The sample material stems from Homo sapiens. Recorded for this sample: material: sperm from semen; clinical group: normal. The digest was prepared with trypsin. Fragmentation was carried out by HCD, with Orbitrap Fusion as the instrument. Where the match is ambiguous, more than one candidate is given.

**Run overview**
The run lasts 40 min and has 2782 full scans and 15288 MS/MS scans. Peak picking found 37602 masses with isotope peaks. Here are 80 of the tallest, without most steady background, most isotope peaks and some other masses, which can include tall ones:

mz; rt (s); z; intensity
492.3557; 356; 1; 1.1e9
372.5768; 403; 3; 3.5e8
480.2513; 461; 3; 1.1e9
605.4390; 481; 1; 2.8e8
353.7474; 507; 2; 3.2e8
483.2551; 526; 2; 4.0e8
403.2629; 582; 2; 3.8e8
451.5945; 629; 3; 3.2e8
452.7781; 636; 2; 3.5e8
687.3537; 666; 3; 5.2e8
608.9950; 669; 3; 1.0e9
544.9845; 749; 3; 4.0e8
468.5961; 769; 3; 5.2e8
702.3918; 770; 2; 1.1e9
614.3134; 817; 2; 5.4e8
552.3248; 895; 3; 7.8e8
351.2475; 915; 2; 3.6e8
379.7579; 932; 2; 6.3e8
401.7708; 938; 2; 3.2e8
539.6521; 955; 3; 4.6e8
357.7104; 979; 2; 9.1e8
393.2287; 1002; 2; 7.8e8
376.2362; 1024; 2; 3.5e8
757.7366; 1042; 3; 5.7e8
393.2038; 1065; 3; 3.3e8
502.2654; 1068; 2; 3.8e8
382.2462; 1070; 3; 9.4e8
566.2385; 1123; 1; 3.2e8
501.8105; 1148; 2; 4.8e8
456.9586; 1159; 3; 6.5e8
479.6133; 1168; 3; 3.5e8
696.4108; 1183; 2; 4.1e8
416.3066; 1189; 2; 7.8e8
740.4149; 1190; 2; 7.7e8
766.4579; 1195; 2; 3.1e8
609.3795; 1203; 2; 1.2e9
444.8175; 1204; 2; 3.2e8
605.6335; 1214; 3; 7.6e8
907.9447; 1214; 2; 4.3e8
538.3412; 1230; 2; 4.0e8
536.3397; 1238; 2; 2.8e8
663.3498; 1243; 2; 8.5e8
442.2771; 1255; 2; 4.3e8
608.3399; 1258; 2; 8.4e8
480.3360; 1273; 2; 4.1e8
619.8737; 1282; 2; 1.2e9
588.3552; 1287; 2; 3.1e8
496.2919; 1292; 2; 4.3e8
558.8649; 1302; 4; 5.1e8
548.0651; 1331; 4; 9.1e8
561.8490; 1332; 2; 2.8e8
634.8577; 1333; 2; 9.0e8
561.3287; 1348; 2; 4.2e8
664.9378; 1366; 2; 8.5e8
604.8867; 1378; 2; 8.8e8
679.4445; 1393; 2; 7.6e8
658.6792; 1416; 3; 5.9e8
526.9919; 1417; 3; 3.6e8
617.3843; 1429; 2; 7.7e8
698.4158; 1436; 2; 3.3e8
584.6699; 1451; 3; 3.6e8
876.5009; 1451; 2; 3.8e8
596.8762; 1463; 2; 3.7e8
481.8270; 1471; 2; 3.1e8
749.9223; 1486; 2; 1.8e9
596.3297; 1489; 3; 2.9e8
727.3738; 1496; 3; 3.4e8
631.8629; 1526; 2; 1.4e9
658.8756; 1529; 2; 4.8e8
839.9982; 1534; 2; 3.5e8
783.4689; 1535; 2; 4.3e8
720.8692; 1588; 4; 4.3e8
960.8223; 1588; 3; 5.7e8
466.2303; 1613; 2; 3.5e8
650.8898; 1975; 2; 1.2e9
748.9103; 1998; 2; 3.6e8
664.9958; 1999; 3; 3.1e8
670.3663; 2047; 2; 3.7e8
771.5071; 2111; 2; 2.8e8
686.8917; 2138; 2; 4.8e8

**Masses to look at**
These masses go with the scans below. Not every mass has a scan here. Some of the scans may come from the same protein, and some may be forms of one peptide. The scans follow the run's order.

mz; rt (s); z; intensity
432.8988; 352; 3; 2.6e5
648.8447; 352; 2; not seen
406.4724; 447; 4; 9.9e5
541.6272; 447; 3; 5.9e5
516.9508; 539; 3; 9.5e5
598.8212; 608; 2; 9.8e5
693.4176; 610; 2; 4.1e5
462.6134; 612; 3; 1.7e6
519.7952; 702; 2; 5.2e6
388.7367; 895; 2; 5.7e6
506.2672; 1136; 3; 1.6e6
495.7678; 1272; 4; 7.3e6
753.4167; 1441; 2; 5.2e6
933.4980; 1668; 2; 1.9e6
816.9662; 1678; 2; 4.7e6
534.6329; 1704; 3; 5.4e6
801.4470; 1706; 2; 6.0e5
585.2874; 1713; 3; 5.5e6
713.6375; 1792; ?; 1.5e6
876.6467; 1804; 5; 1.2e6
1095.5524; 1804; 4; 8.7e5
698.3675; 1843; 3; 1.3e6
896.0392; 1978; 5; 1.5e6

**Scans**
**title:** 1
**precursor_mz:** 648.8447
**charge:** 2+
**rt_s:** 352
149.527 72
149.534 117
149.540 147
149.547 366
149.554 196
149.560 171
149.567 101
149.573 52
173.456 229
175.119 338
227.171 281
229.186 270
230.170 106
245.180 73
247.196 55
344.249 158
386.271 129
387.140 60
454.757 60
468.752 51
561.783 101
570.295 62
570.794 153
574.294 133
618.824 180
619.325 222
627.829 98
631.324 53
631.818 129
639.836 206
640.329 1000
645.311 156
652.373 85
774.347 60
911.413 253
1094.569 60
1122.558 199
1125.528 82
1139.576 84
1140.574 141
Interpreted peaks:
175.12,y1
230.17,intact tag
386.27,b1
468.75,b5 2+
561.78,b7 2+
639.84,prec-H2O 2+
640.33,prec-NH3 2+
645.31,y5
652.37,b3
774.35,y6
911.41,y7
1094.57,a7
1122.56,b7
Leading candidate: [TMT6plex]-RHEFHGER
Match confidence: 0.99
Lower-ranked matches: none close
From: Septin-10 (SEPTIN10, Q9P0V9)

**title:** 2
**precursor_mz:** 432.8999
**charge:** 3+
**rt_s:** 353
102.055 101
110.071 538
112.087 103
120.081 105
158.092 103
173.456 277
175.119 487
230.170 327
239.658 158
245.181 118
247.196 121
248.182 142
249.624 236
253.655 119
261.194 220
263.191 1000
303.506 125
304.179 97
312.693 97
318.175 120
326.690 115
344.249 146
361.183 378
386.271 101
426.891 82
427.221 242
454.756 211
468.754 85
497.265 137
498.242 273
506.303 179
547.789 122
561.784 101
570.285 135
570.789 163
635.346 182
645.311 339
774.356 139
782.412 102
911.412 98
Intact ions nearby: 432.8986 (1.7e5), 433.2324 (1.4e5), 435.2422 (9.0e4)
The same neutral mass as scan 1, at another charge and at about the same time. Recurring here: that scan's b1, b5 2+, b7 2+, y1, y5, y6 and y7.
Interpreted peaks:
102.06,imm. E
110.07,imm. H
112.09,imm. R-NH3
120.08,imm. F
158.09,y1-NH3
175.12,y1
230.17,intact tag
249.62,y4 2+
253.66,b2-NH3 2+
318.18,b3-NH3 2+
326.69,b3 2+
361.18,y3
386.27,b1
426.89,prec-H2O 3+
427.22,prec-NH3 3+
468.75,b5 2+
497.27,b6 2+
498.24,y4
506.30,b2-NH3
561.78,b7 2+
635.35,b3-NH3
645.31,y5
774.36,y6
782.41,b4-NH3
911.41,y7
Leading candidate: [TMT6plex]-RHEFHGER
Match confidence: 0.90
Lower-ranked matches: none close
From: Septin-10 (SEPTIN10, Q9P0V9)

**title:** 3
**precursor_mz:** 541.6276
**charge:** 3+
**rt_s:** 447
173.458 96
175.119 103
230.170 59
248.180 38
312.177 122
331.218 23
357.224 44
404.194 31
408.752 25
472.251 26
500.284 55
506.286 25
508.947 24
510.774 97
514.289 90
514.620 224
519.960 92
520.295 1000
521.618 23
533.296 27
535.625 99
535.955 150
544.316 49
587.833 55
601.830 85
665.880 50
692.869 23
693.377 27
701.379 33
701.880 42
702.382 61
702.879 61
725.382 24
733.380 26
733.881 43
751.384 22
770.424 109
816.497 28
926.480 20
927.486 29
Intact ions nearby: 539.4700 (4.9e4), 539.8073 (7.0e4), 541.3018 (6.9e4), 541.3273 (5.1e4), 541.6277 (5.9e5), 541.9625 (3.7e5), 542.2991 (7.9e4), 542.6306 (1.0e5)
Interpreted peaks:
175.12,y1
230.17,intact tag
357.22,y3-CH4SO
404.19,y6 2+
408.75,b3 2+
472.25,y4-CH4SO
520.30,prec-CH4SO 3+
535.63,prec-H2O 3+
535.96,prec-NH3 3+
544.32,b5 2+
601.83,b6 2+
816.50,b3
Leading candidate: [TMT6plex]-NK[TMT6plex]DRDDM[Oxidation]VR
Match confidence: 0.95
Lower-ranked matches: none close
From: Plasma membrane calcium-transporting ATPase 4 (ATP2B4, P23634)

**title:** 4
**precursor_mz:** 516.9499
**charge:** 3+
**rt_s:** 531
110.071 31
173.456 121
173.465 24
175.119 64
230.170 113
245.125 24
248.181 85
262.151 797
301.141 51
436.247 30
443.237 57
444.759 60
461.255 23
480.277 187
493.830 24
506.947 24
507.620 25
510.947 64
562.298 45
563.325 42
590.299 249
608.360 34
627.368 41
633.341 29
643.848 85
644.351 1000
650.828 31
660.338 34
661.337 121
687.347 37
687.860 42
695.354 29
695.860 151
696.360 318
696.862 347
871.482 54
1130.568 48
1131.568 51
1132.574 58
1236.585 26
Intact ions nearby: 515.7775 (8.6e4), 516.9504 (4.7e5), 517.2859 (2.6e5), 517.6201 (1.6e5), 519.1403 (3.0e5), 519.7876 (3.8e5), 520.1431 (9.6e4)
Interpreted peaks:
175.12,y1
230.17,intact tag
245.13,y2-NH3
262.15,y2
436.25,y6-NH3 2+
444.76,y6 2+
461.26,b3
480.28,y7 2+
510.95,prec-H2O 3+
590.30,b4
627.37,internal-PGK[TMT6plex]D
633.34,a5
644.35,b9 2+
661.34,b5
687.86,b10 2+
871.48,y6-NH3
Leading candidate: [TMT6plex]-GSSEAPGK[TMT6plex]DSR
Match confidence: 0.99
Lower-ranked matches: none close
From: Maestro heat-like repeat-containing protein family member 7 (MROH7, Q68CQ1)

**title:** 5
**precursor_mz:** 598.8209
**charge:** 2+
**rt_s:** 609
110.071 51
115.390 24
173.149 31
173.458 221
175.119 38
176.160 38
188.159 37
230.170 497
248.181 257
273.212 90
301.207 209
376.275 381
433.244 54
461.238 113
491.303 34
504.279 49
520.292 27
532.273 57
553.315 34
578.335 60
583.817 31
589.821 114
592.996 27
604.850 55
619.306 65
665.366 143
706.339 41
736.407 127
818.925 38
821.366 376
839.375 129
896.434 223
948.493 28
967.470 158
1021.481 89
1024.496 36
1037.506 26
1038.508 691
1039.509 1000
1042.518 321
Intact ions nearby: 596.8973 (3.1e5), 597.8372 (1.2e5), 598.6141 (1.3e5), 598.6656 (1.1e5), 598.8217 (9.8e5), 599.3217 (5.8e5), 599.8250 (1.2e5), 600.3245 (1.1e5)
Interpreted peaks:
230.17,intact tag
273.21,a1
301.21,b1
376.28,y1
433.24,a2
461.24,b2
491.30,y2
504.28,a3
532.27,b3
578.34,y3
589.82,prec-H2O 2+
619.31,b4
665.37,y4
706.34,b5
736.41,y5
821.37,b6
896.43,y6
Leading candidate: [TMT6plex]-AC[Carbamidomethyl]ASSDK[TMT6plex]
Match confidence: 0.99
Lower-ranked matches: none close
From: WD repeat-containing protein 7 (WDR7, Q9Y4E6)

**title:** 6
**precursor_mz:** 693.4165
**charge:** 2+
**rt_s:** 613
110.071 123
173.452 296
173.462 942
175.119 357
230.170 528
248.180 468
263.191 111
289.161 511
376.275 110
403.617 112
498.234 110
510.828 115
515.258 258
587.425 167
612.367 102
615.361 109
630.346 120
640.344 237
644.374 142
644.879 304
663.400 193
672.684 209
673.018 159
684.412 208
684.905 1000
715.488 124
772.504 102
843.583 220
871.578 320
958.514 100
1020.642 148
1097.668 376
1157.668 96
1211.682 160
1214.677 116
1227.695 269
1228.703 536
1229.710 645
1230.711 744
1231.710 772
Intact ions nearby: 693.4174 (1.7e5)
Interpreted peaks:
175.12,y1
230.17,intact tag
289.16,y2
498.23,y4-NH3
515.26,y4
587.43,b1
684.41,prec-H2O 2+
684.91,prec-NH3 2+
715.49,b2
772.50,b3
843.58,a4
871.58,b4
1097.67,b6
Leading candidate: [TMT6plex]-K[TMT6plex]QGVPENR
Match confidence: 0.99
Lower-ranked matches: none close
From: Plasma membrane calcium-transporting ATPase 4 (ATP2B4, P23634)

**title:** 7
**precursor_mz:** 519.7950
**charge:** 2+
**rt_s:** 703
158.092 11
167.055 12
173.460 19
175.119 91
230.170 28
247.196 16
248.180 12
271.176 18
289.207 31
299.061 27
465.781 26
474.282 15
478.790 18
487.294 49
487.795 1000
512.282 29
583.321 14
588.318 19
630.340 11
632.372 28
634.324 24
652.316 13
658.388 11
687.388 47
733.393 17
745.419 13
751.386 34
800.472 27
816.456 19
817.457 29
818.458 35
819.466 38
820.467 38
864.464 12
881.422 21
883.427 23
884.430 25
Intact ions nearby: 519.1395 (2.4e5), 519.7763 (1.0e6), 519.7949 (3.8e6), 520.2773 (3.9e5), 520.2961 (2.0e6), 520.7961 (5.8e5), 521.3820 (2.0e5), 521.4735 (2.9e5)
Interpreted peaks:
158.09,y1-NH3
175.12,y1
230.17,intact tag
271.18,y2-NH3
289.21,a1
487.80,prec-CH4SO 2+
588.32,b4-CH4SO
652.32,b4
658.39,y6-CH4SO
687.39,b5-CH4SO
751.39,b5
800.47,b6-CH4SO
864.46,b6
Leading candidate: [TMT6plex]-SM[Oxidation]STVIR
Match confidence: 0.90
Lower-ranked matches: none close
From: Plasma membrane calcium-transporting ATPase 4 (ATP2B4, P23634) (or a close relative)

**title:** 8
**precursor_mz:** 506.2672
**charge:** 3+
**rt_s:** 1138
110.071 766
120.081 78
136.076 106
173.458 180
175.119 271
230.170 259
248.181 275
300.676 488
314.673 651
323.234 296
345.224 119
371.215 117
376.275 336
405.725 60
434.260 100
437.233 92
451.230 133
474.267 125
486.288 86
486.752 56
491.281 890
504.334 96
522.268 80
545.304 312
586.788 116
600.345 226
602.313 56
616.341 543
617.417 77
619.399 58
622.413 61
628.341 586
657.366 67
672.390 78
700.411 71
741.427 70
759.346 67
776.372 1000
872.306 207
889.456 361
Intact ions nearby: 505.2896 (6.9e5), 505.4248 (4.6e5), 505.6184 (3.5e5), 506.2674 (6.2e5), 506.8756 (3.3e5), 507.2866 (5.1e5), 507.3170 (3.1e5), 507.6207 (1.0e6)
Interpreted peaks:
110.07,imm. H
120.08,imm. F
175.12,y1
230.17,intact tag
314.67,b4 2+
345.22,y3
371.22,b5 2+
434.26,b2
451.23,b6 2+
474.27,y4
486.75,b7 2+
491.28,b3
522.27,b8 2+
545.30,y5
586.79,b9 2+
600.35,a4
616.34,y6
628.34,b4
741.43,b5
759.35,y7-NH3
776.37,y7
889.46,y8
Leading candidate: [TMT6plex]-GFGHLC[Carbamidomethyl]AAEVAR
Match confidence: 0.99
Lower-ranked matches: none close
From: StAR-related lipid transfer protein 13 (STARD13, Q9Y3M8)

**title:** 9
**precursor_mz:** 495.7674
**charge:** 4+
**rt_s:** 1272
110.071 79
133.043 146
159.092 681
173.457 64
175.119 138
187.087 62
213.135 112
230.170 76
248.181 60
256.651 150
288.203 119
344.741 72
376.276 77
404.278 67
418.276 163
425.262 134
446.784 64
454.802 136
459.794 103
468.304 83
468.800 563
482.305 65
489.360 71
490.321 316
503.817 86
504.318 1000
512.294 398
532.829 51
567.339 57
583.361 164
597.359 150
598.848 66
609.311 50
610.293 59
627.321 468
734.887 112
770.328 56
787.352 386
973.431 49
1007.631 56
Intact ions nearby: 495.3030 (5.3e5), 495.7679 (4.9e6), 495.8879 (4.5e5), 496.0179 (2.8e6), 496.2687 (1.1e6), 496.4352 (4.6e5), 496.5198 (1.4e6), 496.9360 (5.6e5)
Interpreted peaks:
110.07,imm. H
133.04,imm. C(cam)
159.09,imm. W
175.12,y1
213.14,y3 2+
230.17,intact tag
256.65,y4 2+
288.20,y2
344.74,b2 2+
418.28,b3 2+
425.26,y3
459.79,b4-H2O 2+
468.80,b4 2+
504.32,b5 2+
512.29,y4
597.36,b6 2+
609.31,y5-H2O
610.29,y5-NH3
627.32,y5
734.89,b8 2+
770.33,y6-NH3
787.35,y6
973.43,y7
1007.63,b5
Leading candidate: [TMT6plex]-K[TMT6plex]TFTAWC[Carbamidomethyl]N[Deamidated]SHLR
Match confidence: 0.99
Lower-ranked matches: none close
From: Alpha-actinin-4 (ACTN4, O43707) (or a close relative)

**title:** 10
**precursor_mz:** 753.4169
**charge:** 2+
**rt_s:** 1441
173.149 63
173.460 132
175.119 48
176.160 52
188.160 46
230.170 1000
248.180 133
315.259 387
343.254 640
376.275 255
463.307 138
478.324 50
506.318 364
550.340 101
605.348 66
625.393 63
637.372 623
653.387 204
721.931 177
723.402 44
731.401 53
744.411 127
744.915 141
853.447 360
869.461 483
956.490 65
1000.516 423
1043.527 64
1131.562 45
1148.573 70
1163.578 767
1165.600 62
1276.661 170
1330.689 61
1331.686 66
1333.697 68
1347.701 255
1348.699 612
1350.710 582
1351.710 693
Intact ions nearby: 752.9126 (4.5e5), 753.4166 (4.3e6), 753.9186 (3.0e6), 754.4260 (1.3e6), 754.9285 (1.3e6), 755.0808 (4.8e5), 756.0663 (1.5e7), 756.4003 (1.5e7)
Interpreted peaks:
230.17,intact tag
315.26,a1
343.25,b1
376.28,y1
463.31,y2
478.32,a2
506.32,b2
550.34,y3
625.39,a3
637.37,y4
653.39,b3
744.41,prec-H2O 2+
744.92,prec-H2O 2+ 13C
853.45,y6
869.46,b5
956.49,b6
1000.52,y7
1043.53,b7
1163.58,y8
Leading candidate: [TMT6plex]-IYFTDSSSK[TMT6plex]
Match confidence: 0.99
Lower-ranked matches: none close
From: Adipocyte plasma membrane-associated protein (APMAP, Q9HDC9)

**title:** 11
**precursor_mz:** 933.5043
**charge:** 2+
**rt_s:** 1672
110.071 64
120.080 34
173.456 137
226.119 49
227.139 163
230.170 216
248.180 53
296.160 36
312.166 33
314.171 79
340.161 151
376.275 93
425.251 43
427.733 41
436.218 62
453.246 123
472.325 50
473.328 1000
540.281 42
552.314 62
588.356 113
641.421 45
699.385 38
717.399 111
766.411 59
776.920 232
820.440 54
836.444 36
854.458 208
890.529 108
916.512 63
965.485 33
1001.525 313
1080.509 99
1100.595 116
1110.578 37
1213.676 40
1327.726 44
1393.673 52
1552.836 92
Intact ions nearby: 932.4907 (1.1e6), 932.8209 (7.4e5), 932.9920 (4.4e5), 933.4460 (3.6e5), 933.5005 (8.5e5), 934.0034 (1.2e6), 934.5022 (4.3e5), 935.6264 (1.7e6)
Interpreted peaks:
110.07,imm. H
120.08,imm. F
226.12,internal-PGA
227.14,b2
230.17,intact tag
296.16,b3-H2O
314.17,b3
340.16,internal-PGAN
376.28,y1
453.25,internal-PGANL
473.33,y2
552.31,internal-PGANLV
588.36,y3
699.39,y4-H2O
717.40,y4
766.41,b8
776.92,y12 2+
820.44,y13 2+
836.44,y5-H2O
854.46,y5
1001.53,y6
1100.60,y7
1213.68,y8
1327.73,y9
1393.67,b13
1552.84,y12
Leading candidate: [Acetyl]-ALSPGANLVFHEDPK[TMT6plex]
Match confidence: 0.99
Lower-ranked matches: none close
From: Maestro heat-like repeat-containing protein family member 7 (MROH7, Q68CQ1)

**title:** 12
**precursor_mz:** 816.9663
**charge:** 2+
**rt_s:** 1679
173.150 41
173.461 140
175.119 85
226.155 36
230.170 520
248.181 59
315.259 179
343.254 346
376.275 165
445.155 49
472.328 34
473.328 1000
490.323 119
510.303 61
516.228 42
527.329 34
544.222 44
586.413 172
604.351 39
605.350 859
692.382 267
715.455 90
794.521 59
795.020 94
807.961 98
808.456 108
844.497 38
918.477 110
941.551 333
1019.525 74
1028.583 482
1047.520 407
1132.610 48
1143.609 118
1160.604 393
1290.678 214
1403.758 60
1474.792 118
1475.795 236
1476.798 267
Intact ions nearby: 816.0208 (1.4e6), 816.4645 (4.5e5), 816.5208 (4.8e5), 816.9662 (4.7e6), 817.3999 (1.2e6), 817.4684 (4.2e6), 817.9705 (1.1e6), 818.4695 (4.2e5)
Interpreted peaks:
230.17,intact tag
315.26,a1
343.25,b1
376.28,y1
473.33,y2
490.32,b2
586.41,y3
605.35,b3
692.38,b4
715.46,y4
807.96,prec-H2O 2+
808.46,prec-NH3 2+
844.50,y5
918.48,b6
941.55,y6
1019.53,a7
1028.58,y7
1047.52,b7
1132.61,a8
1143.61,y8
1160.60,b8
1290.68,y9
Leading candidate: [TMT6plex]-IFDSPEELPK[TMT6plex]
Match confidence: 0.99
Lower-ranked matches: none close
From: Nuclear pore complex protein Nup214 (NUP214, P35658)

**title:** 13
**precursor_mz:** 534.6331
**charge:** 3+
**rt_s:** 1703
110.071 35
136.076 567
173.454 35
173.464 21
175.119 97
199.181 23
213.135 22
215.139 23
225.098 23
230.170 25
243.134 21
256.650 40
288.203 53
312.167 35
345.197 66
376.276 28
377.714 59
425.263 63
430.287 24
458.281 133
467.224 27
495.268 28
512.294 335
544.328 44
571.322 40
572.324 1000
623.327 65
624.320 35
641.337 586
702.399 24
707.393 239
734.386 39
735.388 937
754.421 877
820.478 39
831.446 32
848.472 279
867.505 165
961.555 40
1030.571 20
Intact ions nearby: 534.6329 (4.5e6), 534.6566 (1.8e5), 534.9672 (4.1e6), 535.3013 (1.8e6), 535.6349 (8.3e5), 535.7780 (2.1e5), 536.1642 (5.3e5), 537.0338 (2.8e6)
Interpreted peaks:
110.07,imm. H
136.08,imm. Y
175.12,y1
213.14,y3 2+
215.14,internal-LE-CO
225.10,internal-SH
230.17,intact tag
243.13,internal-LE
256.65,y4 2+
288.20,y2
312.17,y5-H2O 2+
345.20,b1
377.71,y6 2+
425.26,y3
430.29,a2
458.28,b2
467.22,internal-LESH
495.27,y4-NH3
512.29,y4
544.33,a3
572.32,b3
623.33,y5-H2O
641.34,y5
707.39,a4
735.39,b4
754.42,y6
820.48,a5
831.45,b5-NH3
848.47,b5
867.51,y7
961.56,b6
1030.57,y8
Leading candidate: [TMT6plex]-DLNYLLESHLR
Match confidence: 0.99
Lower-ranked matches: none close
From: Spermatogenesis-associated protein 31E1 (SPATA31E1, Q6ZUB1)

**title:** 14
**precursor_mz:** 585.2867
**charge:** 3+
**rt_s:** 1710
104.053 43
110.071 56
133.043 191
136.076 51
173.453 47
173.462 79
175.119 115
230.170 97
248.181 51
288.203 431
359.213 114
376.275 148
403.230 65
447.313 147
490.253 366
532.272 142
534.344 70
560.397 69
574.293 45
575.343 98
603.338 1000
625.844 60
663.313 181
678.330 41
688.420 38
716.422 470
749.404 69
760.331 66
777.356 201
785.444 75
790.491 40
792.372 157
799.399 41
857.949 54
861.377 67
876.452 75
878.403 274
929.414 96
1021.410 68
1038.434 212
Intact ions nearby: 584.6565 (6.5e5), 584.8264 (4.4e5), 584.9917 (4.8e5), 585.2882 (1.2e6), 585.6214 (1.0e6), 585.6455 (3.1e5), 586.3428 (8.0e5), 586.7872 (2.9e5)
Interpreted peaks:
104.05,imm. M
133.04,imm. C(cam)
175.12,y1
230.17,intact tag
288.20,y2
359.21,b1
403.23,y3
490.25,b2
532.27,y4
575.34,a3
603.34,b3
663.31,y5
716.42,b4
760.33,y6-NH3
777.36,y6
861.38,y7-NH3
876.45,b5
878.40,y7
1021.41,y8-NH3
1038.43,y8
Leading candidate: [TMT6plex]-EMLIC[Carbamidomethyl]TNMEDLR
Match confidence: 0.99
Lower-ranked matches: none close
From: Septin-10 (SEPTIN10, Q9P0V9)

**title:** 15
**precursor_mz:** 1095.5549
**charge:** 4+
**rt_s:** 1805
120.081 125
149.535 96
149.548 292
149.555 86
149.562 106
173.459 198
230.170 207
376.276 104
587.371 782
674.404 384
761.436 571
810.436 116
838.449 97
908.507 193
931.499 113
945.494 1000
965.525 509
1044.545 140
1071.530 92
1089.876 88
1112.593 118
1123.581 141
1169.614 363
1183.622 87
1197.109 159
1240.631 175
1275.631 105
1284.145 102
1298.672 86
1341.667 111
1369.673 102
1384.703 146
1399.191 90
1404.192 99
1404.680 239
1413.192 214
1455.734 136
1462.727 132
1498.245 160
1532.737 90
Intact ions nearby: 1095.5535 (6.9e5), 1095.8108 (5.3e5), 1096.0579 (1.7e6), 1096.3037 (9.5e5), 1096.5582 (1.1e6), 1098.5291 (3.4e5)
Interpreted peaks:
120.08,imm. F
230.17,intact tag
376.28,y1
587.37,y3
674.40,y4
761.44,y5
810.44,b6
908.51,y6
945.49,b14 2+
965.53,y7
1044.55,b16 2+
1071.53,b9
1112.59,y8
1123.58,b18 2+
1169.61,y9
1197.11,b19 2+
1240.63,b20 2+
1275.63,b11
1284.15,b21 2+
1369.67,b24 2+
1384.70,y11
1404.19,b25-H2O 2+
1413.19,b25 2+
1455.73,y12
1462.73,b26 2+
1498.25,b27 2+
Leading candidate: [TMT6plex]-TFGGFASSSFGEQK[TMT6plex]PTGTFSSGGGSVASQGFGFSSPNK[TMT6plex]
Match confidence: 0.99
Lower-ranked matches: none close
From: Nuclear pore complex protein Nup214 (NUP214, P35658)

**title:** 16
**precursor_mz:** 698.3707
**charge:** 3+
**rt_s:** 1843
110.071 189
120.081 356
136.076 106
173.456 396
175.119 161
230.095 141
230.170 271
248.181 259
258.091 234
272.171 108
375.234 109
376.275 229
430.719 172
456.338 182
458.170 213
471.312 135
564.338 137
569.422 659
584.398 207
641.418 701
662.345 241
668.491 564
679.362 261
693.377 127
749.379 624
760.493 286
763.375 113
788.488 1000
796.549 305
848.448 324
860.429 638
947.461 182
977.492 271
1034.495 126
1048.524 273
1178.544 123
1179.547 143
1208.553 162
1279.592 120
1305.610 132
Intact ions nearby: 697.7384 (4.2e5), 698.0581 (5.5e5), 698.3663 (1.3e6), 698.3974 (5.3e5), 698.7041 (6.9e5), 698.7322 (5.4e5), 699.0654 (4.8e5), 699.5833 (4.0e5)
Interpreted peaks:
120.08,imm. F
175.12,y1
230.10,internal-PC[Carbamidomethyl]-CO
230.17,intact tag
258.09,internal-PC[Carbamidomethyl]
458.17,internal-PC[Carbamidomethyl]AE
471.31,b2
584.40,b3
641.42,b4
662.35,y6
749.38,y7
760.49,a5
788.49,b5
848.45,y8
977.49,y9
1048.52,y10
1208.55,y11
1305.61,y12
Leading candidate: [TMT6plex]-QLLGFPC[Carbamidomethyl]AEVSGLSTER
Match confidence: 0.99
Lower-ranked matches: none close
From: Mesothelin (MSLN, Q13421)

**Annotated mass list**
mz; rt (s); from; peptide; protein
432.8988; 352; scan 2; [TMT6plex]-RHEFHGER; SEPTIN10
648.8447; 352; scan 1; [TMT6plex]-RHEFHGER; SEPTIN10
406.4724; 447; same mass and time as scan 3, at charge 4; [TMT6plex]-NK[TMT6plex]DRDDM[Oxidation]VR; ATP2B4
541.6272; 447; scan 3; [TMT6plex]-NK[TMT6plex]DRDDM[Oxidation]VR; ATP2B4
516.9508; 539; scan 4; [TMT6plex]-GSSEAPGK[TMT6plex]DSR; MROH7
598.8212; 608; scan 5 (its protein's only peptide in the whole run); [TMT6plex]-AC[Carbamidomethyl]ASSDK[TMT6plex]; WDR7 (rests on one peptide)
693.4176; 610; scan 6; [TMT6plex]-K[TMT6plex]QGVPENR; ATP2B4
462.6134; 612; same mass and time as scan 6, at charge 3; [TMT6plex]-K[TMT6plex]QGVPENR; ATP2B4
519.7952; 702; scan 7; [TMT6plex]-SM[Oxidation]STVIR; ATP2B4 (or a close relative)
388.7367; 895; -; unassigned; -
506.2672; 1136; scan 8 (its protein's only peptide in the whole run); [TMT6plex]-GFGHLC[Carbamidomethyl]AAEVAR; STARD13 (rests on one peptide)
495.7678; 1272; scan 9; [TMT6plex]-K[TMT6plex]TFTAWC[Carbamidomethyl]N[Deamidated]SHLR; ACTN4 (or a close relative)
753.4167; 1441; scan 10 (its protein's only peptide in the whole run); [TMT6plex]-IYFTDSSSK[TMT6plex]; APMAP (rests on one peptide)
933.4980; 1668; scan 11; [Acetyl]-ALSPGANLVFHEDPK[TMT6plex]; MROH7
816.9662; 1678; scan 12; [TMT6plex]-IFDSPEELPK[TMT6plex]; NUP214
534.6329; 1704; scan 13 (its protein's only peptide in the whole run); [TMT6plex]-DLNYLLESHLR; SPATA31E1 (rests on one peptide)
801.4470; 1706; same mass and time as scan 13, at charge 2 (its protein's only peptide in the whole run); [TMT6plex]-DLNYLLESHLR; SPATA31E1 (rests on one peptide)
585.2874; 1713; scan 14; [TMT6plex]-EMLIC[Carbamidomethyl]TNMEDLR; SEPTIN10
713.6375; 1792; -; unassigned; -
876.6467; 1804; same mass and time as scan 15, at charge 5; [TMT6plex]-TFGGFASSSFGEQK[TMT6plex]PTGTFSSGGGSVASQGFGFSSPNK[TMT6plex]; NUP214
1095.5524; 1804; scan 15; [TMT6plex]-TFGGFASSSFGEQK[TMT6plex]PTGTFSSGGGSVASQGFGFSSPNK[TMT6plex]; NUP214
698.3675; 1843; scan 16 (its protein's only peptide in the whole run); [TMT6plex]-QLLGFPC[Carbamidomethyl]AEVSGLSTER; MSLN (rests on one peptide)
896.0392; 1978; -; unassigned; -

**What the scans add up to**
- Scans 1, 2 and 14: 2 peptides of Septin-10 (SEPTIN10, Q9P0V9). These scans cover residues 300-311 and 352-359 of its 454 residues.
- Scans 3, 6 and 7: 3 peptides of Plasma membrane calcium-transporting ATPase 4 (ATP2B4, P23634). These scans cover residues 303-310, 574-580 and 616-624 of its 1241 residues. 1 of the peptides could also come from a close relative.
- Scans 4 and 11: 2 peptides of Maestro heat-like repeat-containing protein family member 7 (MROH7, Q68CQ1). These scans cover residues 2-16 and 707-717 of its 1323 residues.
- Scans 12 and 15: 2 peptides of Nuclear pore complex protein Nup214 (NUP214, P35658). These scans cover residues 27-36 and 1929-1966 of its 2090 residues.